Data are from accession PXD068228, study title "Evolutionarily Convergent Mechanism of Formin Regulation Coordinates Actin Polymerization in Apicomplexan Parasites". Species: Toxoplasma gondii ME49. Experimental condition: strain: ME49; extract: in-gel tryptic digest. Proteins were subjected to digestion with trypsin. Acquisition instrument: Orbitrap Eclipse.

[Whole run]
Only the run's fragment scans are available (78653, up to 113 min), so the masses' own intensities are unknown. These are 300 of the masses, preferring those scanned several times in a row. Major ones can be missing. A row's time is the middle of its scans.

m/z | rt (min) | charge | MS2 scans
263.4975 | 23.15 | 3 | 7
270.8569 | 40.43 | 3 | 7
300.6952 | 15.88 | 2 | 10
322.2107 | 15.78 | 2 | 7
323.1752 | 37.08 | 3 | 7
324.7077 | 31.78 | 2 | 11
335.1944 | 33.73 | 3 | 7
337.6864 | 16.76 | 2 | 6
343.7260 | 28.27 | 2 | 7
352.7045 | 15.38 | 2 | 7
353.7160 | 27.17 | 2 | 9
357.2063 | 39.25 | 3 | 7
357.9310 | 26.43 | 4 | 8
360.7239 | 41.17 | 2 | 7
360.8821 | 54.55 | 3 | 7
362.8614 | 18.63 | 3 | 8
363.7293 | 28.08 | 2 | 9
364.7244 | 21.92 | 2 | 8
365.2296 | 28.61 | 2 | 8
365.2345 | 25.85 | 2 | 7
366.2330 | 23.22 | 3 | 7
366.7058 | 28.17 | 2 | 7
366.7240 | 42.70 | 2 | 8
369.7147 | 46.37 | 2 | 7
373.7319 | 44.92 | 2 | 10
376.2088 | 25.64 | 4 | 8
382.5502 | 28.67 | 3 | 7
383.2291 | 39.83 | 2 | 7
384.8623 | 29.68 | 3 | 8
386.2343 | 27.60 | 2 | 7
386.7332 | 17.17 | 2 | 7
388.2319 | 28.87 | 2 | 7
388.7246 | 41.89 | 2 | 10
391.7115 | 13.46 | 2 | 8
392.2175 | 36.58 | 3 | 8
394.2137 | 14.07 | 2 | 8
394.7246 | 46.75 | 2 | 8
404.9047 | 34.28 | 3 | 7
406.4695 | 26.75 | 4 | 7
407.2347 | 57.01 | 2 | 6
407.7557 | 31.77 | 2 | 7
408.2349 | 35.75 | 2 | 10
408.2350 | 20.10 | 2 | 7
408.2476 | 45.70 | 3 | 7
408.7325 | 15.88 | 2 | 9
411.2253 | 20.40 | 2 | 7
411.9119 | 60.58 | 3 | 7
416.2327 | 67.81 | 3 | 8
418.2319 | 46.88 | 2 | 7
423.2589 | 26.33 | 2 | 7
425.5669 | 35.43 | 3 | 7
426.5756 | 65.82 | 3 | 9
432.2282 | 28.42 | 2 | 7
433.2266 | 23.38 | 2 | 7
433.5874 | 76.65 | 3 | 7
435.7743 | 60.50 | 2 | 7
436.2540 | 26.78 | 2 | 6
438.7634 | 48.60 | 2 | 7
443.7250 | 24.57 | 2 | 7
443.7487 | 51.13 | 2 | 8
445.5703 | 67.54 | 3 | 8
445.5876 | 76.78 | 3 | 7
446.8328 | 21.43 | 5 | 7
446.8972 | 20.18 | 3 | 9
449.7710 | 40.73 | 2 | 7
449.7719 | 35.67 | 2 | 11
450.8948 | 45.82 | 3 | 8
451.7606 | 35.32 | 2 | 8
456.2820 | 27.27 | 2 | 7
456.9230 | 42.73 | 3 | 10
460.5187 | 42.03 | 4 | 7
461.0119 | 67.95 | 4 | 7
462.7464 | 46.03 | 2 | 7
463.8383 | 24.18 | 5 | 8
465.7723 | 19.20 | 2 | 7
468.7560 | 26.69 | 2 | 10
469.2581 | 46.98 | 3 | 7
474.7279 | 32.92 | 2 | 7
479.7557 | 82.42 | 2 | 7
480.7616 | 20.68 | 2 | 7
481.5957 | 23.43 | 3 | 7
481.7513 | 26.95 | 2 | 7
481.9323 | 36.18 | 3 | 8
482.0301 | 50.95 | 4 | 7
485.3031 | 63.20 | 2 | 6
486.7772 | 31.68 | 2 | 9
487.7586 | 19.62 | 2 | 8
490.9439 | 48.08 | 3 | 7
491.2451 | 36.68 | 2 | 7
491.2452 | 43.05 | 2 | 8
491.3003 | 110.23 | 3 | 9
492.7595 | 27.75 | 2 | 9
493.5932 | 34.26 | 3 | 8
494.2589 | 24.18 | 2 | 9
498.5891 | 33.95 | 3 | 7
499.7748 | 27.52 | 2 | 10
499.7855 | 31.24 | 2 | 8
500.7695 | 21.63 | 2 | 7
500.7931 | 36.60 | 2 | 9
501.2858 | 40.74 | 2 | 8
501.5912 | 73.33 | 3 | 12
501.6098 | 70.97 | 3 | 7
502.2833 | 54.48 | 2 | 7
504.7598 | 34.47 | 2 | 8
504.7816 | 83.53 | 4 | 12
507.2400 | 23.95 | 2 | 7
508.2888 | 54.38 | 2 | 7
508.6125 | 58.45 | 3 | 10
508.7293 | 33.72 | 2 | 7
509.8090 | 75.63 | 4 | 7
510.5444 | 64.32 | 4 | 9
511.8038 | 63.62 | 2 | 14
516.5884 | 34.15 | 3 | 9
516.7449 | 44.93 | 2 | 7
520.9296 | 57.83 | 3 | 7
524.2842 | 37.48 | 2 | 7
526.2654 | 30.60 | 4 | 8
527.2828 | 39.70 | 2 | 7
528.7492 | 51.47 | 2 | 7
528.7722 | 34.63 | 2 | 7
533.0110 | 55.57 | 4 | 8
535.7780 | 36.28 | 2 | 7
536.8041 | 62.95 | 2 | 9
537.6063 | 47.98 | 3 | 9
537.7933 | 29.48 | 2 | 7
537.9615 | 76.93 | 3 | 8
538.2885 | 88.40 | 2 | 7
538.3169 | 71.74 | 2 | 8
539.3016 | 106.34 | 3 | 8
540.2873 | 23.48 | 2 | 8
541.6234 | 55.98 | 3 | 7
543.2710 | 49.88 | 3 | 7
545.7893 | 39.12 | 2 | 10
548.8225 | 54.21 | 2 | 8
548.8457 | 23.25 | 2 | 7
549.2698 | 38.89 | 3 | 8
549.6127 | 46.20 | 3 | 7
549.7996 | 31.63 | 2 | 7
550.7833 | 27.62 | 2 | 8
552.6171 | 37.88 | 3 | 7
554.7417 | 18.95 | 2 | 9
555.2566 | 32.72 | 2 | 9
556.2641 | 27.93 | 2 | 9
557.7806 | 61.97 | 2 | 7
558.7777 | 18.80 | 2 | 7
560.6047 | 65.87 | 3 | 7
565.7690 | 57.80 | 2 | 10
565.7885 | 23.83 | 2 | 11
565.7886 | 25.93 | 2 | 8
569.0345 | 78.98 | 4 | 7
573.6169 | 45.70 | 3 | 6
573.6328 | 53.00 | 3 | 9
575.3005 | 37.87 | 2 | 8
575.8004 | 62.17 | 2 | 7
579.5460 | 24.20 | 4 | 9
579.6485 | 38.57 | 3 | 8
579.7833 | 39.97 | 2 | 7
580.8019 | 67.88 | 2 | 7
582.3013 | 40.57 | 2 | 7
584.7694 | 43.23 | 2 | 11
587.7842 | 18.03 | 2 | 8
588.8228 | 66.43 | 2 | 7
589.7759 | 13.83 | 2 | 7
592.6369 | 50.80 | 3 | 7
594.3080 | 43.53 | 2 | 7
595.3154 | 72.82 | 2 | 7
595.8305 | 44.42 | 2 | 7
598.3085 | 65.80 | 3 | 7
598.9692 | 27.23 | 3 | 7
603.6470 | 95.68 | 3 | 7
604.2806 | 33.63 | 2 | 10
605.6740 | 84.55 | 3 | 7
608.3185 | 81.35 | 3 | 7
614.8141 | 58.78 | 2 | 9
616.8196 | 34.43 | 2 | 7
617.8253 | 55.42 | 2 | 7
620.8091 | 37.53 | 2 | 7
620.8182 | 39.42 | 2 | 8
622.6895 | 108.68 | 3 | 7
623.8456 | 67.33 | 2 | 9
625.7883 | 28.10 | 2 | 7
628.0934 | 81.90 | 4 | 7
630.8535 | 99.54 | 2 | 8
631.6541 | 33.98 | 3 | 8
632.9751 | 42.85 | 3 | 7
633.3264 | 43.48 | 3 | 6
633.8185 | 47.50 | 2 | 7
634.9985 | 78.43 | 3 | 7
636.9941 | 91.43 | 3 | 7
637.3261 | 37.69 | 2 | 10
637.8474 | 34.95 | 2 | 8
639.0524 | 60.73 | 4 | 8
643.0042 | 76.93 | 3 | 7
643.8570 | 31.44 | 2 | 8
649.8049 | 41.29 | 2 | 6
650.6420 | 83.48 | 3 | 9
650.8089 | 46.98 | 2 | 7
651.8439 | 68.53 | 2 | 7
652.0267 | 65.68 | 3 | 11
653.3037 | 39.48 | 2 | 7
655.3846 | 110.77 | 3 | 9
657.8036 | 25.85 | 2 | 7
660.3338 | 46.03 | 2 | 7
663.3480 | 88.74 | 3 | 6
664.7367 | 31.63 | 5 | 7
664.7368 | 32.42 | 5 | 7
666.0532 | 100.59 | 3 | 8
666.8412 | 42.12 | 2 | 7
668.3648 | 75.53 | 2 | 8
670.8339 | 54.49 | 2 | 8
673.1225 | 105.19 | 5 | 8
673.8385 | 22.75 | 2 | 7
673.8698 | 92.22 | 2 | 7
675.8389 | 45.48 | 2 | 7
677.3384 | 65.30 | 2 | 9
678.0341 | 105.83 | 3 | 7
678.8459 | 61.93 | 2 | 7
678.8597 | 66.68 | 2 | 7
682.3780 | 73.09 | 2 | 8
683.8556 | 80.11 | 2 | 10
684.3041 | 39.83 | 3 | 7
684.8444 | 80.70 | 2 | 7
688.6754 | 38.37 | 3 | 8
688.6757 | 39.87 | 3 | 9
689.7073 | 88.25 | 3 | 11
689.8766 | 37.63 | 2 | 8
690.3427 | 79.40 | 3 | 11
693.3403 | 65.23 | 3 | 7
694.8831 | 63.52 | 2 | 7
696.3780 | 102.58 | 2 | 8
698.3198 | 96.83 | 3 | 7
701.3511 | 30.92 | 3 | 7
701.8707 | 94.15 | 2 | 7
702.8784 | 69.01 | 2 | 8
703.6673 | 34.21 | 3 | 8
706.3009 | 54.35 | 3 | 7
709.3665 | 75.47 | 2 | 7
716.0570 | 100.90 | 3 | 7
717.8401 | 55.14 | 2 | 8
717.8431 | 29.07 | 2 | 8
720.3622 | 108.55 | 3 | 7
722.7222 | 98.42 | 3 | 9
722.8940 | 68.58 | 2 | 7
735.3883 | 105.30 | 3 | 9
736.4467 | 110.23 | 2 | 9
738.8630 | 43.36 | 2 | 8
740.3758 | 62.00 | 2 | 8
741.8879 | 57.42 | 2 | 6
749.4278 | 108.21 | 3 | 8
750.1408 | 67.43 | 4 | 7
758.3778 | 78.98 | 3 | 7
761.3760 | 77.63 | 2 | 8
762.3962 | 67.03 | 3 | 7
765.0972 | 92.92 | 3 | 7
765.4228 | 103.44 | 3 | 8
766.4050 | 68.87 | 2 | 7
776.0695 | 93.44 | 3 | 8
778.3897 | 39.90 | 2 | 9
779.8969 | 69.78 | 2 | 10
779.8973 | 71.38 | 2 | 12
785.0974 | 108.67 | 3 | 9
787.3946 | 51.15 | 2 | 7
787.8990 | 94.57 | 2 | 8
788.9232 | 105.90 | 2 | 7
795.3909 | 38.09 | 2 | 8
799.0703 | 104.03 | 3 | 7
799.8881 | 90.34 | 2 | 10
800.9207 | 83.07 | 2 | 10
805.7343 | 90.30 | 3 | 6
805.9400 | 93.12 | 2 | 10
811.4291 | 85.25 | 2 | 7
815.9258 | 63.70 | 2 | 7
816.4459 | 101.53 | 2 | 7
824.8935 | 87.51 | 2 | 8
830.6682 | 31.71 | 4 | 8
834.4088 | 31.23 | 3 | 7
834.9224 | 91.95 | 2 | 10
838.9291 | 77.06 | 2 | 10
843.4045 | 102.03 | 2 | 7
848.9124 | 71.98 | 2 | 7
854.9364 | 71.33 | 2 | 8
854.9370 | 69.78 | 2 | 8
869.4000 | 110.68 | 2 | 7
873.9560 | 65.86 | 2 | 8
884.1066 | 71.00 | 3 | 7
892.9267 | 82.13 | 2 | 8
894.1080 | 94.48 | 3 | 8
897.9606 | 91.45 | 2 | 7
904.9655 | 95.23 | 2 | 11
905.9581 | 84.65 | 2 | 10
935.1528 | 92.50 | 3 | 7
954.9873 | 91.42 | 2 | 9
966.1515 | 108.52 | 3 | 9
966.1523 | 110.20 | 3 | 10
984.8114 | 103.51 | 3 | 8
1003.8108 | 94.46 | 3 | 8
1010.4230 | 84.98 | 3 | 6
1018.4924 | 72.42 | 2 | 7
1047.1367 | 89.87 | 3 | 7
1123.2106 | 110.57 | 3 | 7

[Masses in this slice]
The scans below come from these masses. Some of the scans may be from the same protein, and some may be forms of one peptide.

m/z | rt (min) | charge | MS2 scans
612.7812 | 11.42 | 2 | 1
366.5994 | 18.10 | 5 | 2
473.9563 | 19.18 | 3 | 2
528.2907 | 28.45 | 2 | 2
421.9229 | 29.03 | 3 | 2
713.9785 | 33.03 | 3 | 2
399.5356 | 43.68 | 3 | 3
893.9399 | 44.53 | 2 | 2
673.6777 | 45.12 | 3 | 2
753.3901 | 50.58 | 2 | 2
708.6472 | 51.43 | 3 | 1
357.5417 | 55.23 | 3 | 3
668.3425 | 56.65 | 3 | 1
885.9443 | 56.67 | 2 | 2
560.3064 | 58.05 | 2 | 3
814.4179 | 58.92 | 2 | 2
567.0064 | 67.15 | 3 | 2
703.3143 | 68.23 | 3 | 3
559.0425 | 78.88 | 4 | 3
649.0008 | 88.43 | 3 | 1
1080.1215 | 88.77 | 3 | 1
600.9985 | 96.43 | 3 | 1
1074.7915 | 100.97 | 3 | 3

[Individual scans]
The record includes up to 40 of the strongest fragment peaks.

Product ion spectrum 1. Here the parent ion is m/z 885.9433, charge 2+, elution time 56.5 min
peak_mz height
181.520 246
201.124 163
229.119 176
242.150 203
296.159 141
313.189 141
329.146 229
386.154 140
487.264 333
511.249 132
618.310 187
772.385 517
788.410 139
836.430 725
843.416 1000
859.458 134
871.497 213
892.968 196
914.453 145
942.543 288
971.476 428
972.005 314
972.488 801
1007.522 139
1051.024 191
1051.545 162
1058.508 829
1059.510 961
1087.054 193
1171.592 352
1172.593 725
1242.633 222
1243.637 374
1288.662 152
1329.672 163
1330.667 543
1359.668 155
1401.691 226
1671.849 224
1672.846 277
Top candidate: LGAEASALSGAPGAMPTNR
P(correct): 98%
Competing matches: none close
Annotated peaks: b3+ at 242.15, int(GAEA) at 329.15, y4+ at 487.26, b6-H2O+ at 511.25, y5+ at 618.31, y8+ at 843.42, y9+ at 914.45, y10+ at 971.48, b12-H2O+ at 1007.52, y11+ at 1058.51, y11+ M+1 at 1059.51, y12+ at 1171.59, y13+ at 1242.63, y14+ at 1329.67

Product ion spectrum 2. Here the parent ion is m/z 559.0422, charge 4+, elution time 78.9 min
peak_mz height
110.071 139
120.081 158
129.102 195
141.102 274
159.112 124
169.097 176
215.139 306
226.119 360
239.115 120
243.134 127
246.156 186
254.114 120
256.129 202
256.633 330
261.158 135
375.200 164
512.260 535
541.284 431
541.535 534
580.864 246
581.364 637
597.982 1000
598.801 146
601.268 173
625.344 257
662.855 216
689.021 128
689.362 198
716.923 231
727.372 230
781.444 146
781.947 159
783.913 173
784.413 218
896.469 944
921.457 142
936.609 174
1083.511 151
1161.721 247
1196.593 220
Top candidate: APSSVPQLEKLDDDLLHEAR
P(correct): 99%
Competing matches: none close
Annotated peaks: imm. H at 110.07, a2+ at 141.10, b2+ at 169.10, int(LE-CO) at 215.14, int(PQ) at 226.12, int(LE) at 243.13, y2+ at 246.16, b3+ at 256.13, y4++ at 256.63, y3+ at 375.20, y4+ at 512.26, y19++++ at 541.28, y19++++ M+1 at 541.54, y15+++ at 597.98, y10++ at 598.80, y5+ at 625.34, y11++ at 662.86, y18+++ at 689.02, y18+++ M+1 at 689.36, y12++ at 727.37, y13++ at 783.91, y13++ M+1 at 784.41, y15++ at 896.47, y9+ at 1083.51, y10+ at 1196.59

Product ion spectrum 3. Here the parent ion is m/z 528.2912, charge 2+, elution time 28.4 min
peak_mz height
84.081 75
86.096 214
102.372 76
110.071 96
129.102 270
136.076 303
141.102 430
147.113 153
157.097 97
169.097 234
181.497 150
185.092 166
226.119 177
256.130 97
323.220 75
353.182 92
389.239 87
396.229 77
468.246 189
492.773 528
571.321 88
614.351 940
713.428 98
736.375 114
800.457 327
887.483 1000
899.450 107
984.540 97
Top candidate: APSSVPQLEK
P(correct): 99%
Competing matches: none close
Annotated peaks: imm. K-NH3 at 84.08, imm. L/I at 86.10, y1-H2O+ at 129.10, a2+ at 141.10, y1+ at 147.11, int(PS-CO) at 157.10, b2+ at 169.10, int(PS) at 185.09, int(PQ) at 226.12, b3+ at 256.13, y3+ at 389.24, int(PQLE) at 468.25, y9++ at 492.77, y5+ at 614.35, y6+ at 713.43, y7+ at 800.46, y8+ at 887.48, y9+ at 984.54

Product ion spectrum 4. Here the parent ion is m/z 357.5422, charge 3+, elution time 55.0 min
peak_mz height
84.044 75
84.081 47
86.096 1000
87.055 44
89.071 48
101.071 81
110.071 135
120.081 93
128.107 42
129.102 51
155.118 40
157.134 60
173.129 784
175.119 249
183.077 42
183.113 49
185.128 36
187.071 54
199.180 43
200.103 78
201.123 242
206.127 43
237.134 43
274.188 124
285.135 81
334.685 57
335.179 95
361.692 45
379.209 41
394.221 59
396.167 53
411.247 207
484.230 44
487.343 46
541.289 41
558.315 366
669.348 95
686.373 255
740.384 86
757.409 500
Top candidate: LSLAQFHVR
P(correct): 99%
Competing matches: none close
Annotated peaks: imm. Q-NH3 at 84.04, imm. L/I at 86.10, imm. Q at 101.07, imm. H at 110.07, imm. F at 120.08, int(LA-CO) at 157.13, a2+ at 173.13, y1+ at 175.12, b2-H2O+ at 183.11, int(LA) at 185.13, int(AQ) at 200.10, b2+ at 201.12, y3++ at 206.13, int(HV) at 237.13, y2+ at 274.19, int(FH) at 285.14, y5-NH3++ at 335.18, y6++ at 379.21, y3-NH3+ at 394.22, y3+ at 411.25, int(AQFH) at 484.23, y4-NH3+ at 541.29, y4+ at 558.32, y5-NH3+ at 669.35, y5+ at 686.37, y6-NH3+ at 740.38, y6+ at 757.41

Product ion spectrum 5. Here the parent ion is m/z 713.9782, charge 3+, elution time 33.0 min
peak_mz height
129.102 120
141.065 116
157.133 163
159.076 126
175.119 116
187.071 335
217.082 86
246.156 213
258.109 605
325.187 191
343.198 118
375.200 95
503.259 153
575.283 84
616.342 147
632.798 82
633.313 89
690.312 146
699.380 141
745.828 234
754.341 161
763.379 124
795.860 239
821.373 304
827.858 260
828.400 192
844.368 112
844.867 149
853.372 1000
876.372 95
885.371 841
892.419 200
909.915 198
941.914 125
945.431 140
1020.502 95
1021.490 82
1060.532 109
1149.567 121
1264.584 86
Top candidate: ADAIDM(ox)QDDEKEM(ox)LQEAR
P(correct): 99%
Competing matches: none close
Annotated peaks: a2+ at 159.08, y1+ at 175.12, b2+ at 187.07, y2+ at 246.16, b3+ at 258.11, y3+ at 375.20, y4+ at 503.26, y9++ at 575.28, y5+ at 616.34, y10++ at 632.80, y11++ at 690.31, y6-CH4SO+ at 699.38, y12-NH3++ at 745.83, y12++ at 754.34, y6+ at 763.38, y13-CH4SO++ at 795.86, y13++ at 827.86, y14-CH4SO++ at 853.37, y14-H2O++ at 876.37, y14++ at 885.37, y7+ at 892.42, y15-CH4SO++ at 909.92, y15++ at 941.91, y9+ at 1149.57, y10+ at 1264.58

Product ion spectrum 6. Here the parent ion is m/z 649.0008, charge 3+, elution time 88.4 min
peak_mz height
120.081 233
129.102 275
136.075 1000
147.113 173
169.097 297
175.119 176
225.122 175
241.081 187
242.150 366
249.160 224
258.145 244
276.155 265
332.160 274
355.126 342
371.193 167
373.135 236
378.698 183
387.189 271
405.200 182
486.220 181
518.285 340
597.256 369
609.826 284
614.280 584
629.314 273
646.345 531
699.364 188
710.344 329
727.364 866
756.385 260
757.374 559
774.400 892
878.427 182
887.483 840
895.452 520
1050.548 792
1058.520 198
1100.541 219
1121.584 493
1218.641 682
Top candidate: LQEENLPAYLQQLEEK
P(correct): 99%
Competing matches: none close
Annotated peaks: y1-H2O+ at 129.10, imm. Y at 136.08, y1+ at 147.11, int(PA) at 169.10, b2-NH3+ at 225.12, b2+ at 242.15, y2-H2O+ at 258.15, y2+ at 276.16, int(PAY) at 332.16, int(EEN-H2O) at 355.13, b3+ at 371.19, int(EEN) at 373.14, y6-H2O++ at 378.70, y3-H2O+ at 387.19, y3+ at 405.20, int(EENL) at 486.22, y4+ at 518.29, b5-NH3+ at 597.26, y10++ at 609.83, b5+ at 614.28, y5-NH3+ at 629.31, y5+ at 646.35, a6+ at 699.36, b6-NH3+ at 710.34, b6+ at 727.36, y6-H2O+ at 756.39, y6-NH3+ at 757.37, y6+ at 774.40, b8-NH3+ at 878.43, y7+ at 887.48, b8+ at 895.45, y8+ at 1050.55, b9+ at 1058.52, y9+ at 1121.58, y10+ at 1218.64

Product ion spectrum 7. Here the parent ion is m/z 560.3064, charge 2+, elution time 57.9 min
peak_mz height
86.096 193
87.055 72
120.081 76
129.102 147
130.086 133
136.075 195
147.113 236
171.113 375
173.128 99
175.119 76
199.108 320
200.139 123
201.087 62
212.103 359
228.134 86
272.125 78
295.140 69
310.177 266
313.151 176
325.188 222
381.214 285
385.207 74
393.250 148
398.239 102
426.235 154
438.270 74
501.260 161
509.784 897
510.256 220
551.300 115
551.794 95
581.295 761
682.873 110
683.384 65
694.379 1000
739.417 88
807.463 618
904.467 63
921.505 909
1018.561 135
Top candidate: TPNLLAEAYK
P(correct): 99%
Competing matches: none close
Annotated peaks: imm. L/I at 86.10, imm. N at 87.06, y1-H2O+ at 129.10, y1-NH3+ at 130.09, imm. Y at 136.08, y1+ at 147.11, a2+ at 171.11, b2+ at 199.11, int(NL-CO) at 200.14, int(AE) at 201.09, int(PN) at 212.10, int(NL) at 228.13, int(AEA) at 272.13, b3-H2O+ at 295.14, y2+ at 310.18, b3+ at 313.15, int(PNL) at 325.19, y3+ at 381.21, int(LAEA) at 385.21, a4+ at 398.24, b4+ at 426.24, int(PNLL) at 438.27, y9++ at 509.78, y4+ at 510.26, p-H2O++ at 551.30, p-NH3++ at 551.79, y5+ at 581.30, y6+ at 694.38, y7+ at 807.46, y8+ at 921.51, y9+ at 1018.56

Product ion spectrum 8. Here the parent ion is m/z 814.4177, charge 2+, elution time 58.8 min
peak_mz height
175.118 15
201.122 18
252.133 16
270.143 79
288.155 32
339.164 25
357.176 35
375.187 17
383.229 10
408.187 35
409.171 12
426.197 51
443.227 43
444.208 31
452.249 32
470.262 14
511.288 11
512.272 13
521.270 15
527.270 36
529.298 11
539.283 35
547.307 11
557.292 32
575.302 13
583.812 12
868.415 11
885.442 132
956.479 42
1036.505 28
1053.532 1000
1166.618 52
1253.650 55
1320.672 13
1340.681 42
Top candidate: SSLSSLPAPQNEIER
P(correct): 99%
Competing matches: none close
Annotated peaks: y1+ at 175.12, int(SL) at 201.12, b3-H2O+ at 270.14, b3+ at 288.16, b4-H2O+ at 357.18, b4+ at 375.19, y7++ at 443.23, b5-H2O+ at 444.21, y9++ at 527.27, a6+ at 547.31, b6-H2O+ at 557.29, b6+ at 575.30, y10++ at 583.81, y7-NH3+ at 868.42, y7+ at 885.44, y8+ at 956.48, y9-NH3+ at 1036.51, y9+ at 1053.53, y10+ at 1166.62, y11+ at 1253.65, y12+ at 1340.68

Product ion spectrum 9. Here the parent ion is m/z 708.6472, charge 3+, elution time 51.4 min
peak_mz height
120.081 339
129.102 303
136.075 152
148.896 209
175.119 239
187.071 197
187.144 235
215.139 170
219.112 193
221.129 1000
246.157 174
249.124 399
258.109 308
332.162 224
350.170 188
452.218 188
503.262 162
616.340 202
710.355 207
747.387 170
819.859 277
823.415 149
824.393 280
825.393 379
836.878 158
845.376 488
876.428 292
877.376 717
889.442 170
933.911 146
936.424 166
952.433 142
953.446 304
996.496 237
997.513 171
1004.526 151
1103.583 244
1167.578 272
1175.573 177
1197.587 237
Relative to scan 5, the neutral mass is about 15.99 Da lighter. Recurring here: scan 5's b2+, b3+, y1+, y2+, y4+ and y5+. Moved by the same mass, divided by the ion's charge: scan 5's y6+ to 747.39, y7+ to 876.43, y13++ to 819.86, y14++ to 877.38, y15++ to 933.91.
Top candidate: ADAIDM(ox)QDDEKEMLQEAR
P(correct): 99%
Competing matches: none close
Annotated peaks: y1+ at 175.12, b2+ at 187.07, y2+ at 246.16, b3+ at 258.11, y4+ at 503.26, y5+ at 616.34, y6+ at 747.39, y13++ at 819.86, y14-CH4SO++ at 845.38, y7+ at 876.43, y14++ at 877.38, y15++ at 933.91, y8+ at 1004.53

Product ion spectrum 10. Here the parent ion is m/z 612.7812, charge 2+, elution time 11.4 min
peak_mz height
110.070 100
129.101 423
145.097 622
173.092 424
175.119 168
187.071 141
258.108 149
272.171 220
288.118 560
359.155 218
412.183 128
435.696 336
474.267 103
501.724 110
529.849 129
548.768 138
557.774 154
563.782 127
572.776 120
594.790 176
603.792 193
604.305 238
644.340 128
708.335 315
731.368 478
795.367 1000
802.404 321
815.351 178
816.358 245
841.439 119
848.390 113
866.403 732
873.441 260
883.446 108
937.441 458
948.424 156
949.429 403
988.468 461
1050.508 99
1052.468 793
Top candidate: TADAASSM(ox)TTPR
P(correct): 99%
Competing matches: none close
Annotated peaks: a2+ at 145.10, b2+ at 173.09, y1+ at 175.12, int(AD) at 187.07, int(ADA) at 258.11, y2+ at 272.17, b3+ at 288.12, b4+ at 359.16, b5-H2O+ at 412.18, y4+ at 474.27, y6-CH4SO+ at 644.34, y6+ at 708.34, y7-CH4SO+ at 731.37, y7+ at 795.37, y8-CH4SO+ at 802.40, y8-H2O+ at 848.39, y8+ at 866.40, y9-CH4SO+ at 873.44, y9+ at 937.44, y10-CH4SO+ at 988.47, y10+ at 1052.47

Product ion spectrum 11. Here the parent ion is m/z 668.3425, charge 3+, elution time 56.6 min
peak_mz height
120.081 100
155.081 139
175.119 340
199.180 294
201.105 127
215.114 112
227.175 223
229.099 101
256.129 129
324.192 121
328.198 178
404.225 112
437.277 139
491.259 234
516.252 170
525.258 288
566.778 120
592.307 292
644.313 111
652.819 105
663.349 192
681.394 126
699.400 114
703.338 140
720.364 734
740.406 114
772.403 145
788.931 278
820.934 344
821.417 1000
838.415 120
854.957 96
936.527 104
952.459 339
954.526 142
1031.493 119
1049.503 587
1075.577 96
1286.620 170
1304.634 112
Top candidate: LLASGSVAPGTPMTGATSSAAR
P(correct): 90%
Competing matches: none close
Annotated peaks: int(PG) at 155.08, y1+ at 175.12, a2+ at 199.18, int(PM-CO) at 201.11, b2+ at 227.18, int(PM) at 229.10, int(PGT) at 256.13, y4+ at 404.23, y5+ at 491.26, y11-H2O++ at 516.25, y11++ at 525.26, y12-H2O++ at 566.78, y6+ at 592.31, y14-NH3++ at 644.31, y14++ at 652.82, y7+ at 663.35, b8-H2O+ at 681.39, b8+ at 699.40, y8-NH3+ at 703.34, y8+ at 720.36, y9+ at 821.42, b11-H2O+ at 936.53, y10+ at 952.46, b11+ at 954.53, y11-H2O+ at 1031.49, y11+ at 1049.50, y14-H2O+ at 1286.62, y14+ at 1304.63

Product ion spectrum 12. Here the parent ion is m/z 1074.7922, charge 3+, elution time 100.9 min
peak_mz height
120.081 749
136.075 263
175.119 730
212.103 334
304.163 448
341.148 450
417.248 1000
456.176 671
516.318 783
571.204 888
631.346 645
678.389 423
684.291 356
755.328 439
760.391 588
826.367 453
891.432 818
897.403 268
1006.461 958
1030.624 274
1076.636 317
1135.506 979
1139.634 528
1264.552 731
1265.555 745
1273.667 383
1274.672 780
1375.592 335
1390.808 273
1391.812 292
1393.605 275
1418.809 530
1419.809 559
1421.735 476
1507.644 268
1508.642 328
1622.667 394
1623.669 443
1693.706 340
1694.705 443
Top candidate: ALPNEDDLAAAEDGFADDQEEDMEDVLER
P(correct): 98%
Competing matches: none close
Annotated peaks: imm. F at 120.08, y1+ at 175.12, int(PN) at 212.10, y2+ at 304.16, int(PNE) at 341.15, y3+ at 417.25, int(PNED) at 456.18, y4+ at 516.32, int(PNEDD) at 571.20, y5+ at 631.35, int(PNEDDL) at 684.29, b7+ at 755.33, y6+ at 760.39, y7+ at 891.43, y8+ at 1006.46, y9+ at 1135.51, y10+ at 1264.55, y10+ M+1 at 1265.56, y11-NH3+ at 1375.59, y12+ at 1507.64, y12+ M+1 at 1508.64, y13+ at 1622.67, y13+ M+1 at 1623.67, y14+ at 1693.71, y14+ M+1 at 1694.71

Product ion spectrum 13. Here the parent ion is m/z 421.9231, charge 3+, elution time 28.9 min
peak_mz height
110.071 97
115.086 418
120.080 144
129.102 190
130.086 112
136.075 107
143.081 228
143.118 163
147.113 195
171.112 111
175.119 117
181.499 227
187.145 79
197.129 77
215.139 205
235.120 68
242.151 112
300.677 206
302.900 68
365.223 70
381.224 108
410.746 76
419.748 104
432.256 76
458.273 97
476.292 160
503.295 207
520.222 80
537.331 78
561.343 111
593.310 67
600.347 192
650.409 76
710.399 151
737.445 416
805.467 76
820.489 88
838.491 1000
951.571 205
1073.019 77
Top candidate: AAGLITSLRPHK
P(correct): 99%
Competing matches: none close
Annotated peaks: imm. H at 110.07, a2+ at 115.09, y1-H2O+ at 129.10, y1-NH3+ at 130.09, b2+ at 143.08, int(GL-CO) at 143.12, y1+ at 147.11, int(GL) at 171.11, int(IT-CO) at 187.15, int(IT-H2O) at 197.13, int(IT) at 215.14, int(PH) at 235.12, int(AGL) at 242.15, y3+ at 381.22, y7-H2O++ at 410.75, y7++ at 419.75, int(TSLR) at 458.27, y8++ at 476.29, y4+ at 537.33, y10++ at 561.34, y5+ at 650.41, y6+ at 737.45, y7+ at 838.49, y8+ at 951.57

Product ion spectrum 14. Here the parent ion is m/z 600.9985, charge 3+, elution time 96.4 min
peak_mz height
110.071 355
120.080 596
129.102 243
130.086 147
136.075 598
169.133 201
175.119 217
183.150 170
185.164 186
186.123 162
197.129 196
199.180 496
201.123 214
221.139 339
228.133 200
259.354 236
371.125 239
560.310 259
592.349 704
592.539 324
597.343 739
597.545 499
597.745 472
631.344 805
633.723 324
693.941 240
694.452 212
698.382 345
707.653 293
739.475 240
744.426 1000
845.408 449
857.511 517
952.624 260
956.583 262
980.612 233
Top candidate: LINEEVM(ox)VLLANDALK
P(correct): 90%
Competing matches: none close
Annotated peaks: y1-H2O+ at 129.10, y1-NH3+ at 130.09, a2+ at 199.18, y5+ at 560.31, y6+ at 631.34, b6+ at 698.38, y7+ at 744.43, b7+ at 845.41, y8+ at 857.51, y9+ at 956.58

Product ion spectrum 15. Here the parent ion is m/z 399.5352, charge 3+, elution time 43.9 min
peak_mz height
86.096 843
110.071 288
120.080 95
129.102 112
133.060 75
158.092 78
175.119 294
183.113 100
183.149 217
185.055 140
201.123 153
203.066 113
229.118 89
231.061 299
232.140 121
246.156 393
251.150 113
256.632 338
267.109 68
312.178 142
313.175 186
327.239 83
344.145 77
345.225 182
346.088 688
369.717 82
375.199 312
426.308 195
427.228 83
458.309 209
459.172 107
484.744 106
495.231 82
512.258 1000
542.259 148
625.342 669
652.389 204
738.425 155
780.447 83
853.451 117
Against scan 2, this peptide measures about 1036.56 Da lighter. Shared peaks include scan 2's y2+, y3+, y4+, y4++ and y5+.
Top candidate: LDDDLLHEAR
P(correct): 99%
Competing matches: none close
Annotated peaks: imm. L/I at 86.10, imm. H at 110.07, y1-NH3+ at 158.09, y1+ at 175.12, a2+ at 201.12, int(DD-CO) at 203.07, b2+ at 229.12, int(DD) at 231.06, y2+ at 246.16, int(LH) at 251.15, y4++ at 256.63, int(HE) at 267.11, y5++ at 313.18, b3+ at 344.15, int(DDD) at 346.09, y6++ at 369.72, y3+ at 375.20, y7++ at 427.23, b4+ at 459.17, y8++ at 484.74, y4-NH3+ at 495.23, y4+ at 512.26, y9++ at 542.26, y5+ at 625.34, y6+ at 738.43, y7+ at 853.45
Probably mixed in: KVVVIDC(cam)QGHLLGR/4 at m/z 399.23, with y2+ at 232.14, b3+ at 327.24, y3+ at 345.23, b4+ at 426.31, y4+ at 458.31, y6+ at 652.39, y7+ at 780.45

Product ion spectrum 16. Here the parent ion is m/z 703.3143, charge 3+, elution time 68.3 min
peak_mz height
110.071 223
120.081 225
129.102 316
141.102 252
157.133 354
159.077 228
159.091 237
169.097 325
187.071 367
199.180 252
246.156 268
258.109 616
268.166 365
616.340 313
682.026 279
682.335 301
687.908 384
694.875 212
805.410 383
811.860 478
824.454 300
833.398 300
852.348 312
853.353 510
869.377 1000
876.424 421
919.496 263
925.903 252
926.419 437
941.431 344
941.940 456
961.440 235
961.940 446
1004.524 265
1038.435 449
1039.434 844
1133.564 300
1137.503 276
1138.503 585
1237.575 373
Against scan 9, the neutral mass is about 16.00 Da lighter. Recurring here: scan 9's b2+, b3+, y2+, y5+, y7+ and y8+. Shifted by that mass, divided by the ion's charge: scan 9's y13++ to 811.86, y14++ to 869.38.
Top candidate: ADAIDMQDDEKEMLQEAR
P(correct): 99%
Competing matches: none close
Annotated peaks: a2+ at 159.08, b2+ at 187.07, y2+ at 246.16, b3+ at 258.11, y5+ at 616.34, y13++ at 811.86, y14++ at 869.38, y7+ at 876.42, y16++ at 961.44, y16++ M+1 at 961.94, y8+ at 1004.52, y9+ at 1133.56

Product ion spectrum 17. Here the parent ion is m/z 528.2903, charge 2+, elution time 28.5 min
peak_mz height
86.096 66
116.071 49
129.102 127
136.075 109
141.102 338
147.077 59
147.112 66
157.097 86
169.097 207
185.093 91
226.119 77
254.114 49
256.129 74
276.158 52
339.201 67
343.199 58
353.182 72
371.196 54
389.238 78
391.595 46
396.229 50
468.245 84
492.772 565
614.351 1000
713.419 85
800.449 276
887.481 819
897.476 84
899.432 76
The same precursor as scan 3 and at about the same time. Shared peaks include scan 3's b3+, y1+, y3+, y5+, y6+, y7+, y8+ and y9++.
Top candidate: APSSVPQLEK
P(correct): 99%
Competing matches: none close
Annotated peaks: imm. L/I at 86.10, y1-H2O+ at 129.10, a2+ at 141.10, y1+ at 147.11, int(PS-CO) at 157.10, b2+ at 169.10, int(PS) at 185.09, int(PQ) at 226.12, b3+ at 256.13, y2+ at 276.16, int(PQL) at 339.20, y3+ at 389.24, int(PQLE) at 468.25, y9++ at 492.77, y5+ at 614.35, y6+ at 713.42, y7+ at 800.45, y8+ at 887.48

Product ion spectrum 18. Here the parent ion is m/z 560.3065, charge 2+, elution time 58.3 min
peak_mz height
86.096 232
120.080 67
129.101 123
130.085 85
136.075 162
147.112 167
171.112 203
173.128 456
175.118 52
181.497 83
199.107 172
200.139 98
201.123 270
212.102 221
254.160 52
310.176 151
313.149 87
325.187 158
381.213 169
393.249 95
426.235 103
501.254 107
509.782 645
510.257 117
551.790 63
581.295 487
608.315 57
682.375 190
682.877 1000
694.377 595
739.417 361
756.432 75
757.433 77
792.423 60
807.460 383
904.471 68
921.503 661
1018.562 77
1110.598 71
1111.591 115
Same precursor as scan 7 and at about the same time. Recurring here: scan 7's y3+, y4+, y5+, y6+, y7+, y8+, y9+ and y9++.
Top candidate: TPNLLAEAYK
P(correct): 99%
Competing matches: none close
Annotated peaks: imm. L/I at 86.10, y1-H2O+ at 129.10, y1-NH3+ at 130.09, imm. Y at 136.08, y1+ at 147.11, a2+ at 171.11, b2+ at 199.11, int(PN) at 212.10, y2+ at 310.18, b3+ at 313.15, int(PNL) at 325.19, y3+ at 381.21, b4+ at 426.24, y9++ at 509.78, y4+ at 510.26, p-NH3++ at 551.79, y5+ at 581.30, y6+ at 694.38, b8-H2O+ at 792.42, y7+ at 807.46, y8-NH3+ at 904.47, y8+ at 921.50, y9+ at 1018.56

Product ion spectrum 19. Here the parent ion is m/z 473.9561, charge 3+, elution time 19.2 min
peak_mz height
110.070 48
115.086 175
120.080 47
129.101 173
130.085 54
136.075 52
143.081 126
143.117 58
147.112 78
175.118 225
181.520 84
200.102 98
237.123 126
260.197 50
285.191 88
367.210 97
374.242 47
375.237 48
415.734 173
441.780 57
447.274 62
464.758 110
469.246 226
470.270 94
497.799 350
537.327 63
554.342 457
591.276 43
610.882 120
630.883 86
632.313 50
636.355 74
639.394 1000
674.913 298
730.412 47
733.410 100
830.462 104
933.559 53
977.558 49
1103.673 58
Compared with scan 13, the neutral mass is about 156.10 Da heavier. Shared peaks include that scan's b2+. Moved by the same mass, divided by the ion's charge: that scan's y3+ to 537.33 (y4+ here), y7++ to 497.80 (y8++ here), y8++ to 554.34 (y9++ here), y10++ to 639.39 (y11++ here).
Top candidate: AAGLITSLRPHKR
P(correct): 99%
Competing matches: none close
Annotated peaks: imm. H at 110.07, a2+ at 115.09, b2+ at 143.08, y1+ at 175.12, b3+ at 200.10, y7++ at 447.27, y8++ at 497.80, y4+ at 537.33, y9++ at 554.34, y10++ at 610.88, y11-NH3++ at 630.88, y11++ at 639.39, y12++ at 674.91, y8-NH3+ at 977.56

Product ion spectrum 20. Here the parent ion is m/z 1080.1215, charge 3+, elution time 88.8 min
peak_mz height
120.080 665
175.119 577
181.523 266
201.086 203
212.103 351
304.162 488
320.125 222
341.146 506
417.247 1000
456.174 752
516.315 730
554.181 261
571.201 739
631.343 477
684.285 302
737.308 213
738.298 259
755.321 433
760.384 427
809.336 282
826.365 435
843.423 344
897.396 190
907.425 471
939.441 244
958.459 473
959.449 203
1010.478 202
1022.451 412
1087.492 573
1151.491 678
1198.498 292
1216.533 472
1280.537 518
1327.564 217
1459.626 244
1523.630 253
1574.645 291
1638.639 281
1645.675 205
Against scan 12, this peptide measures about 15.99 Da heavier. Shared peaks include that scan's b7+, y1+, y2+, y3+, y4+, y5+ and y6+. Moved by the same mass: that scan's y7+ to 907.43, y8+ to 1022.45, y9+ to 1151.49, y10+ to 1280.54, y12+ to 1523.63.
Top candidate: ALPNEDDLAAAEDGFADDQEEDM(ox)EDVLER
P(correct): 98%
Competing matches: none close
Annotated peaks: imm. F at 120.08, y1+ at 175.12, int(AE) at 201.09, int(PN) at 212.10, y2+ at 304.16, int(DGF) at 320.13, int(PNE) at 341.15, y3+ at 417.25, int(PNED) at 456.17, y4+ at 516.32, int(PNEDD) at 571.20, y5+ at 631.34, int(PNEDDL) at 684.29, b7-H2O+ at 737.31, b7-NH3+ at 738.30, b7+ at 755.32, y6+ at 760.38, y7-CH4SO+ at 843.42, y7+ at 907.43, b9+ at 939.44, b10+ at 1010.48, y8+ at 1022.45, y9-CH4SO+ at 1087.49, y9+ at 1151.49, y10-CH4SO+ at 1216.53, y10+ at 1280.54, y12-CH4SO+ at 1459.63, y12+ at 1523.63, y13-CH4SO+ at 1574.65, y13+ at 1638.64, y14-CH4SO+ at 1645.68

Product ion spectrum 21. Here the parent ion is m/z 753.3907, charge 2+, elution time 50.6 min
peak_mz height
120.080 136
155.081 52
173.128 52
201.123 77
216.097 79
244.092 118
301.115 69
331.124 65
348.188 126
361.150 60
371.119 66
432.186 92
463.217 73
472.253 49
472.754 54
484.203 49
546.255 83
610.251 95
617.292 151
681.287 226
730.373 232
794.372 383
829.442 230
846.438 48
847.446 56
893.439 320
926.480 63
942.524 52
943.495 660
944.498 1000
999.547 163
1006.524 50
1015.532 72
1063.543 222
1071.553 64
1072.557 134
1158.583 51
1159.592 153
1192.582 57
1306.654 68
Top candidate: ISFSGAPGTASVAGQR
P(correct): 90%
Competing matches: none close
Annotated peaks: imm. F at 120.08, a2+ at 173.13, b2+ at 201.12, int(SGA) at 216.10, b3+ at 348.19, y10++ at 472.25, y10++ M+1 at 472.75, y9+ at 846.44, y10-NH3+ at 926.48, y10+ at 943.50, y12+ at 1071.55, y13+ at 1158.58
Probably mixed in: LSNEGLVLAM(ox)DGSGK/2 at m/z 753.88, with y5+ at 463.22, y6+ at 610.25, y7+ at 681.29, y8+ at 794.37, y9+ at 893.44, y10+ at 1006.52, y11+ at 1063.54, y12+ at 1192.58

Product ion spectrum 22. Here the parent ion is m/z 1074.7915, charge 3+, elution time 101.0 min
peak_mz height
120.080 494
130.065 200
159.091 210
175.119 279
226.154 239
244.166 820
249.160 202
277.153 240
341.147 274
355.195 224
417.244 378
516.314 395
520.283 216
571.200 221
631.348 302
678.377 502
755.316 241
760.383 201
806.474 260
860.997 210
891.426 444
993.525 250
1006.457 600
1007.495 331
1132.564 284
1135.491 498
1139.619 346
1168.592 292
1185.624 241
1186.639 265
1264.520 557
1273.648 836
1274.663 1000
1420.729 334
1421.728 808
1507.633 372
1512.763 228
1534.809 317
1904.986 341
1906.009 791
The same precursor as scan 12 and at about the same time. Shared peaks include that scan's y3+, y4+, y5+, y6+, y7+, y8+, y9+ and y12+.
Top candidate: ALPNEDDLAAAEDGFADDQEEDMEDVLER
P(correct): 90%
Competing matches: none close
Annotated peaks: imm. F at 120.08, y1+ at 175.12, int(PNE) at 341.15, y3+ at 417.24, y4+ at 516.31, int(PNEDD) at 571.20, y5+ at 631.35, b7+ at 755.32, y6+ at 760.38, y7+ at 891.43, y8+ at 1006.46, y9+ at 1135.49, y10+ at 1264.52, y12+ at 1507.63

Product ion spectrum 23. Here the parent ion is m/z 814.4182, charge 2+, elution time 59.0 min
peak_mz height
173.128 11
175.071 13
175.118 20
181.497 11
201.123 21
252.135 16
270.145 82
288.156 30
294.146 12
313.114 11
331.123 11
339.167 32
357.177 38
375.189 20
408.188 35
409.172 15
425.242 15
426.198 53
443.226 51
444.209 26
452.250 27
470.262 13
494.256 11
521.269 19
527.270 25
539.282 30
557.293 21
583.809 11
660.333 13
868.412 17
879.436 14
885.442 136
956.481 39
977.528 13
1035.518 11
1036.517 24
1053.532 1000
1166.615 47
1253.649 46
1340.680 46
Same precursor as scan 8 and at about the same time. Shared peaks include scan 8's y7++, y8+, y9+, y9++, y10+, y10++, y11+ and y12+.
Top candidate: SSLSSLPAPQNEIER
P(correct): 99%
Competing matches: none close
Annotated peaks: int(SL-CO) at 173.13, b2+ at 175.07, y1+ at 175.12, int(SL) at 201.12, b3-H2O+ at 270.15, b3+ at 288.16, b4-H2O+ at 357.18, b4+ at 375.19, y7++ at 443.23, b5-H2O+ at 444.21, y9++ at 527.27, b6-H2O+ at 557.29, y10++ at 583.81, y5+ at 660.33, y7-NH3+ at 868.41, y7+ at 885.44, y8+ at 956.48, y9-H2O+ at 1035.52, y9+ at 1053.53, y10+ at 1166.62, y11+ at 1253.65, y12+ at 1340.68

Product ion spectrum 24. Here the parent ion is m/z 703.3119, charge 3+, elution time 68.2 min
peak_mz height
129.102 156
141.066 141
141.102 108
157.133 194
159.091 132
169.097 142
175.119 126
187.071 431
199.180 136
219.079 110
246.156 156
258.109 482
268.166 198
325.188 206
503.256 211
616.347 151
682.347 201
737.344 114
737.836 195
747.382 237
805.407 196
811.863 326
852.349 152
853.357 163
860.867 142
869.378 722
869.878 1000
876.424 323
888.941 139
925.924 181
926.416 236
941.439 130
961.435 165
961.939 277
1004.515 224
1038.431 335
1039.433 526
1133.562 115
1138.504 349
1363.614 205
The same precursor as scan 16 and at about the same time. Recurring here: scan 16's y2+, y5+, y7+, y8+, y9+, y13++, y14++ and y16++.
Top candidate: ADAIDMQDDEKEMLQEAR
P(correct): 99%
Competing matches: none close
Annotated peaks: y1+ at 175.12, b2+ at 187.07, y2+ at 246.16, b3+ at 258.11, y4+ at 503.26, y5+ at 616.35, y6+ at 747.38, y13++ at 811.86, y14-NH3++ at 860.87, y14++ at 869.38, y14++ M+1 at 869.88, y7+ at 876.42, y15++ at 925.92, y16++ at 961.44, y16++ M+1 at 961.94, y8+ at 1004.52, y9+ at 1133.56, y11+ at 1363.61

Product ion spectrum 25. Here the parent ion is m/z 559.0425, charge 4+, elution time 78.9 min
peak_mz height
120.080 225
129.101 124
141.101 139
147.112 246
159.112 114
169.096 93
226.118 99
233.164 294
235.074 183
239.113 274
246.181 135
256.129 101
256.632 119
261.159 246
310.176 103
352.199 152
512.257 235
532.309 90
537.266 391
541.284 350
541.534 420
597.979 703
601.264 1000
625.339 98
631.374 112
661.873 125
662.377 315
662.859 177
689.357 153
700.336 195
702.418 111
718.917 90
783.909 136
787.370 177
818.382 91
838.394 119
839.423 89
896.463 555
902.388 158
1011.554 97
The same precursor as scan 2 and at about the same time. The peaks in common include scan 2's b3+, y4+, y4++, y5+, y13++, y15++, y15+++ and y19++++.
Top candidate: APSSVPQLEKLDDDLLHEAR
P(correct): 90%
Competing matches: none close
Annotated peaks: a2+ at 141.10, b2+ at 169.10, b3+ at 256.13, y4++ at 256.63, y4+ at 512.26, y19++++ at 541.28, y19++++ M+1 at 541.53, y15+++ at 597.98, y5+ at 625.34, y13++ at 783.91, y14-NH3++ at 839.42, y15++ at 896.46
Probably mixed in: LFLSAVAADSVGSM(ox)YK/3 at m/z 558.95, with y1+ at 147.11, b2+ at 261.16, y2+ at 310.18, b5+ at 532.31, y5+ at 601.26, y6+ at 700.34, b7+ at 702.42, y8+ at 902.39

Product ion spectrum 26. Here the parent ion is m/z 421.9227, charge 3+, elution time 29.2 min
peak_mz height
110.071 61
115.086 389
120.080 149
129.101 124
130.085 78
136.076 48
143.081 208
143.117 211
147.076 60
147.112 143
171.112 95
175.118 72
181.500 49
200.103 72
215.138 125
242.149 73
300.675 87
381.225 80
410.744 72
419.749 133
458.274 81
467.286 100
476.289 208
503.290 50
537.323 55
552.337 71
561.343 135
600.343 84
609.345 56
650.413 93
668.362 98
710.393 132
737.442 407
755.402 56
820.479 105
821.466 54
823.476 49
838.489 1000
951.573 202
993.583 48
The same precursor as scan 13 and at about the same time. Recurring here: scan 13's y4+, y5+, y6+, y7+, y7++, y8+, y8++ and y10++.
Top candidate: AAGLITSLRPHK
P(correct): 99%
Competing matches: none close
Annotated peaks: imm. H at 110.07, a2+ at 115.09, y1-H2O+ at 129.10, y1-NH3+ at 130.09, b2+ at 143.08, int(GL-CO) at 143.12, y1+ at 147.11, int(GL) at 171.11, b3+ at 200.10, int(IT) at 215.14, int(AGL) at 242.15, y3+ at 381.23, y7-H2O++ at 410.74, y7++ at 419.75, int(TSLR) at 458.27, y8-H2O++ at 467.29, y8++ at 476.29, y4+ at 537.32, y10-H2O++ at 552.34, y10++ at 561.34, y5+ at 650.41, y6+ at 737.44, y7-H2O+ at 820.48, y7-NH3+ at 821.47, y7+ at 838.49, y8+ at 951.57

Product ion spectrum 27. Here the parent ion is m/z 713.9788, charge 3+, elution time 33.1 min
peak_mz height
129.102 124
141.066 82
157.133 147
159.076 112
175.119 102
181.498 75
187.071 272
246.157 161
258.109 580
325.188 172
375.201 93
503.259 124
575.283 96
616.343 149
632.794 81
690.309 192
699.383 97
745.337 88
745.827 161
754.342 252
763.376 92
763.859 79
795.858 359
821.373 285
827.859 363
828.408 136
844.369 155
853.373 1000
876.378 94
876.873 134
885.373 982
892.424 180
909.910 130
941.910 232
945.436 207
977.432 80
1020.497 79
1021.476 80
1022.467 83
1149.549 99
The same precursor as scan 5 and at about the same time. Recurring here: that scan's y9+, y9++, y10++, y11++, y12++, y13++, y14++ and y15++.
Top candidate: ADAIDM(ox)QDDEKEM(ox)LQEAR
P(correct): 99%
Competing matches: none close
Annotated peaks: a2+ at 159.08, y1+ at 175.12, b2+ at 187.07, y2+ at 246.16, b3+ at 258.11, y3+ at 375.20, y4+ at 503.26, y9++ at 575.28, y5+ at 616.34, y10++ at 632.79, y11++ at 690.31, y6-CH4SO+ at 699.38, y12-H2O++ at 745.34, y12-NH3++ at 745.83, y12++ at 754.34, y6+ at 763.38, y13-CH4SO++ at 795.86, y13++ at 827.86, y14-CH4SO++ at 853.37, y14-H2O++ at 876.38, y14-H2O++ M+1 at 876.87, y14++ at 885.37, y7+ at 892.42, y15-CH4SO++ at 909.91, y15++ at 941.91, y16-CH4SO++ at 945.44, y16++ at 977.43, y9+ at 1149.55

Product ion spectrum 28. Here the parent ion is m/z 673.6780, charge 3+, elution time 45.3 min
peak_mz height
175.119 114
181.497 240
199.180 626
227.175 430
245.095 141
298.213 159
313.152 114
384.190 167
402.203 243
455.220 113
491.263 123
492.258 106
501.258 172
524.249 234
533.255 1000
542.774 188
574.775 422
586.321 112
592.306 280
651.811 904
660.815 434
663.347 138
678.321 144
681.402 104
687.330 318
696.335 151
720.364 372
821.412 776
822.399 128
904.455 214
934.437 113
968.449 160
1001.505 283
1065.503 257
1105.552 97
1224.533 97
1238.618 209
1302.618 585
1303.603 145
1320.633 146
Against scan 11, this peptide measures about 16.01 Da heavier. Shared peaks include that scan's b2+, y1+, y5+, y6+, y7+, y8+ and y9+. Moved by the same mass, divided by the ion's charge: scan 11's y10+ to 968.45, y11+ to 1065.50, y11++ to 533.26, y14+ to 1320.63, y14++ to 660.82.
Top candidate: LLASGSVAPGTPM(ox)TGATSSAAR
P(correct): 99%
Competing matches: none close
Annotated peaks: y1+ at 175.12, a2+ at 199.18, b2+ at 227.18, int(PM(ox)) at 245.10, b3+ at 298.21, y9-H2O++ at 402.20, y5+ at 491.26, y11-CH4SO++ at 501.26, y11-H2O++ at 524.25, y11++ at 533.26, y12-H2O++ at 574.78, y6+ at 592.31, y14-H2O++ at 651.81, y14++ at 660.82, y7+ at 663.35, b8-H2O+ at 681.40, y15-H2O++ at 687.33, y15++ at 696.34, y8+ at 720.36, y9+ at 821.41, y10-CH4SO+ at 904.46, y10+ at 968.45, y11-CH4SO+ at 1001.51, y11+ at 1065.50, y14-H2O+ at 1302.62, y14-NH3+ at 1303.60, y14+ at 1320.63

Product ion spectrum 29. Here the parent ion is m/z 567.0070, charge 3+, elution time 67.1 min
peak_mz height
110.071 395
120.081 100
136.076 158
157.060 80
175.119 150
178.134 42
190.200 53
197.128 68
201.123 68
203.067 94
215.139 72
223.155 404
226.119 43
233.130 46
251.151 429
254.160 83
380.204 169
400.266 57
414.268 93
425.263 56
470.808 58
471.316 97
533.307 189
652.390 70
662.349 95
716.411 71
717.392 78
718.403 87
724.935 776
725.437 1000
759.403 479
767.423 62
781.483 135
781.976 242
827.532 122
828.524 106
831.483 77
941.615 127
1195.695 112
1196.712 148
Top candidate: HLPRPLLLPESALSR
P(correct): 99%
Competing matches: none close
Annotated peaks: imm. H at 110.07, y1+ at 175.12, int(LS) at 201.12, a2+ at 223.16, b2+ at 251.15, int(PR) at 254.16, y7++ at 380.20, b7++ at 414.27, b8++ at 470.81, y5+ at 533.31, y6+ at 662.35, y13++ at 724.94, y13++ M+1 at 725.44, y7+ at 759.40, y14++ at 781.48, b7+ at 827.53, y11+ at 1195.70

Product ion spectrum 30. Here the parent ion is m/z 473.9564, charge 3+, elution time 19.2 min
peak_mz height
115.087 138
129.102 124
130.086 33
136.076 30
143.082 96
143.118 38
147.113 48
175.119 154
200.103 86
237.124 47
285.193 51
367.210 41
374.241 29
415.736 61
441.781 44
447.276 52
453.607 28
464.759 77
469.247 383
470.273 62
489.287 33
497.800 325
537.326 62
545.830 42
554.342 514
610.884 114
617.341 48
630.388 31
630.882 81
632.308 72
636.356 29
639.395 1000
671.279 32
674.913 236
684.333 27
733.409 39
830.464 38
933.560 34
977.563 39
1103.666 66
The same precursor as scan 19 and at about the same time. Shared peaks include scan 19's y1+, y4+, y7++, y8++, y9++, y10++, y11++ and y12++.
Top candidate: AAGLITSLRPHKR
P(correct): 99%
Competing matches: none close
Annotated peaks: a2+ at 115.09, b2+ at 143.08, y1+ at 175.12, b3+ at 200.10, y7++ at 447.28, y8-NH3++ at 489.29, y8++ at 497.80, y4+ at 537.33, y9-NH3++ at 545.83, y9++ at 554.34, y10++ at 610.88, y11-H2O++ at 630.39, y11-NH3++ at 630.88, y11++ at 639.40, y12++ at 674.91, y8-NH3+ at 977.56

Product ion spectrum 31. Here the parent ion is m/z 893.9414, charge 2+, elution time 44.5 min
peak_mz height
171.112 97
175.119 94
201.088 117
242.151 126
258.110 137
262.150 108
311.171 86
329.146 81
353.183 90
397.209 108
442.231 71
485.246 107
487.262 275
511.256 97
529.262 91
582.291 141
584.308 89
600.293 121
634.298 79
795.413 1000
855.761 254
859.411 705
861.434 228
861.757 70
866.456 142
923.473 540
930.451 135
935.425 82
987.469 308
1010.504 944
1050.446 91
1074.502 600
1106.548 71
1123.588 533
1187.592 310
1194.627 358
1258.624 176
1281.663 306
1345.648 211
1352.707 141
Relative to scan 1, the neutral mass is about 16.00 Da heavier. The peaks in common include that scan's b3+ and y4+. Shifted by that mass: scan 1's y5+ to 634.30, y8+ to 859.41, y9+ to 930.45, y10+ to 987.47, y11+ to 1074.50.
Top candidate: LGAEASALSGAPGAM(ox)PTNR
P(correct): 99%
Competing matches: none close
Annotated peaks: b2+ at 171.11, y1+ at 175.12, b3+ at 242.15, int(GAE) at 258.11, int(GAEA) at 329.15, b4-H2O+ at 353.18, b5+ at 442.23, y4+ at 487.26, b6-H2O+ at 511.26, b6+ at 529.26, b7-H2O+ at 582.29, y5+ at 634.30, y8-CH4SO+ at 795.41, y8+ at 859.41, y10-CH4SO+ at 923.47, y9+ at 930.45, y10+ at 987.47, y11-CH4SO+ at 1010.50, y11+ at 1074.50, y12-CH4SO+ at 1123.59, y12+ at 1187.59, y13-CH4SO+ at 1194.63, y13+ at 1258.62, y14-CH4SO+ at 1281.66, y14+ at 1345.65

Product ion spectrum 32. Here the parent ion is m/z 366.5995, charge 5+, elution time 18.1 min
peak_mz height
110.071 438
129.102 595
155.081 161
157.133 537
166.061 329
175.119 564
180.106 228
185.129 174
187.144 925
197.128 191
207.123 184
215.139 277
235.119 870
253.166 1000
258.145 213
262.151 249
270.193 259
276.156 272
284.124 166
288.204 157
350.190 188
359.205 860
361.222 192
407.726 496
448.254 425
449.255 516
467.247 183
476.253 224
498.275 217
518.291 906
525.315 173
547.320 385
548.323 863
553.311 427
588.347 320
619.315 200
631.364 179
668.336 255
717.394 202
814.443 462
Top candidate: LRPGEIDPHPETKPSR
P(correct): 99%
Competing matches: none close
Annotated peaks: imm. H at 110.07, y1+ at 175.12, y3++ at 180.11, b2-NH3+ at 253.17, y2+ at 262.15, b2+ at 270.19, int(PGE) at 284.12, y9+++ at 350.19, y3+ at 359.21, y7++ at 407.73, y8-H2O++ at 467.25, y8++ at 476.25, a5+ at 525.32, b5+ at 553.31, y5+ at 588.35, y6+ at 717.39, y7+ at 814.44

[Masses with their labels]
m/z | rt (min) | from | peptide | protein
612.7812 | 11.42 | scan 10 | TADAASSM(ox)TTPR | Myb family DNA-binding domain-containing protein (S8GDA5)
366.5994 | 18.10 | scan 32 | LRPGEIDPHPETKPSR | Myb family DNA-binding domain-containing protein (S8GDA5)
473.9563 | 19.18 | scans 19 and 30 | AAGLITSLRPHKR | Myb family DNA-binding domain-containing protein (S8GDA5)
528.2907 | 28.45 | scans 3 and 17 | APSSVPQLEK | Myb family DNA-binding domain-containing protein (S8GDA5)
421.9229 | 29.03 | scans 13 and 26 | AAGLITSLRPHK | Myb family DNA-binding domain-containing protein (S8GDA5)
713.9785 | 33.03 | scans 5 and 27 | ADAIDM(ox)QDDEKEM(ox)LQEAR | Myb family DNA-binding domain-containing protein (S8GDA5)
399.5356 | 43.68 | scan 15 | LDDDLLHEAR | Myb family DNA-binding domain-containing protein (S8GDA5)
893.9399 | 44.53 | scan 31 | LGAEASALSGAPGAM(ox)PTNR | Myb family DNA-binding domain-containing protein (S8GDA5)
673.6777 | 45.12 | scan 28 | LLASGSVAPGTPM(ox)TGATSSAAR | Myb family DNA-binding domain-containing protein (S8GDA5)
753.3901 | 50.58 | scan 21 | ISFSGAPGTASVAGQR | Myb family DNA-binding domain-containing protein (S8GDA5)
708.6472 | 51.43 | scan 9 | ADAIDM(ox)QDDEKEMLQEAR | Myb family DNA-binding domain-containing protein (S8GDA5)
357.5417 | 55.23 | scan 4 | LSLAQFHVR | Myb family DNA-binding domain-containing protein (S8GDA5)
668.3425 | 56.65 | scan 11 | LLASGSVAPGTPMTGATSSAAR | Myb family DNA-binding domain-containing protein (S8GDA5)
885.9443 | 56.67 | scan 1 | LGAEASALSGAPGAMPTNR | Myb family DNA-binding domain-containing protein (S8GDA5)
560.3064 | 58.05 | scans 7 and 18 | TPNLLAEAYK | Myb family DNA-binding domain-containing protein (S8GDA5)
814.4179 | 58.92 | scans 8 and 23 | SSLSSLPAPQNEIER | Myb family DNA-binding domain-containing protein (S8GDA5)
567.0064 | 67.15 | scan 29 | HLPRPLLLPESALSR | Myb family DNA-binding domain-containing protein (S8GDA5)
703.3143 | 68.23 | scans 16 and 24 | ADAIDMQDDEKEMLQEAR | Myb family DNA-binding domain-containing protein (S8GDA5)
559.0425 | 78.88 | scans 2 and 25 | APSSVPQLEKLDDDLLHEAR | Myb family DNA-binding domain-containing protein (S8GDA5)
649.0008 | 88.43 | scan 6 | LQEENLPAYLQQLEEK | Myb family DNA-binding domain-containing protein (S8GDA5)
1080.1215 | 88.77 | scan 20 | ALPNEDDLAAAEDGFADDQEEDM(ox)EDVLER | Myb family DNA-binding domain-containing protein (S8GDA5)
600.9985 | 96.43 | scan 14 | LINEEVM(ox)VLLANDALK | Myb family DNA-binding domain-containing protein (S8GDA5)
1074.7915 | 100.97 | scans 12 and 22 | ALPNEDDLAAAEDGFADDQEEDMEDVLER | Myb family DNA-binding domain-containing protein (S8GDA5)

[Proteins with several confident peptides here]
- Scans 1, 2, 3, 4, 5, 6, 7, 8, 9, 10, 11, 12, 13, 14, 15, 16, 17, 18, 19, 20, 21, 22, 23, 24, 25, 26, 27, 28, 29, 30, 31 and 32: 18 peptides of Myb family DNA-binding domain-containing protein (TGME49_275480, S8GDA5). These scans cover residues 146-179, 216-228, 294-309, 339-379, 421-446, 450-461, 492-544, 567-581, 642-657 and 665-684 of its 888 residues.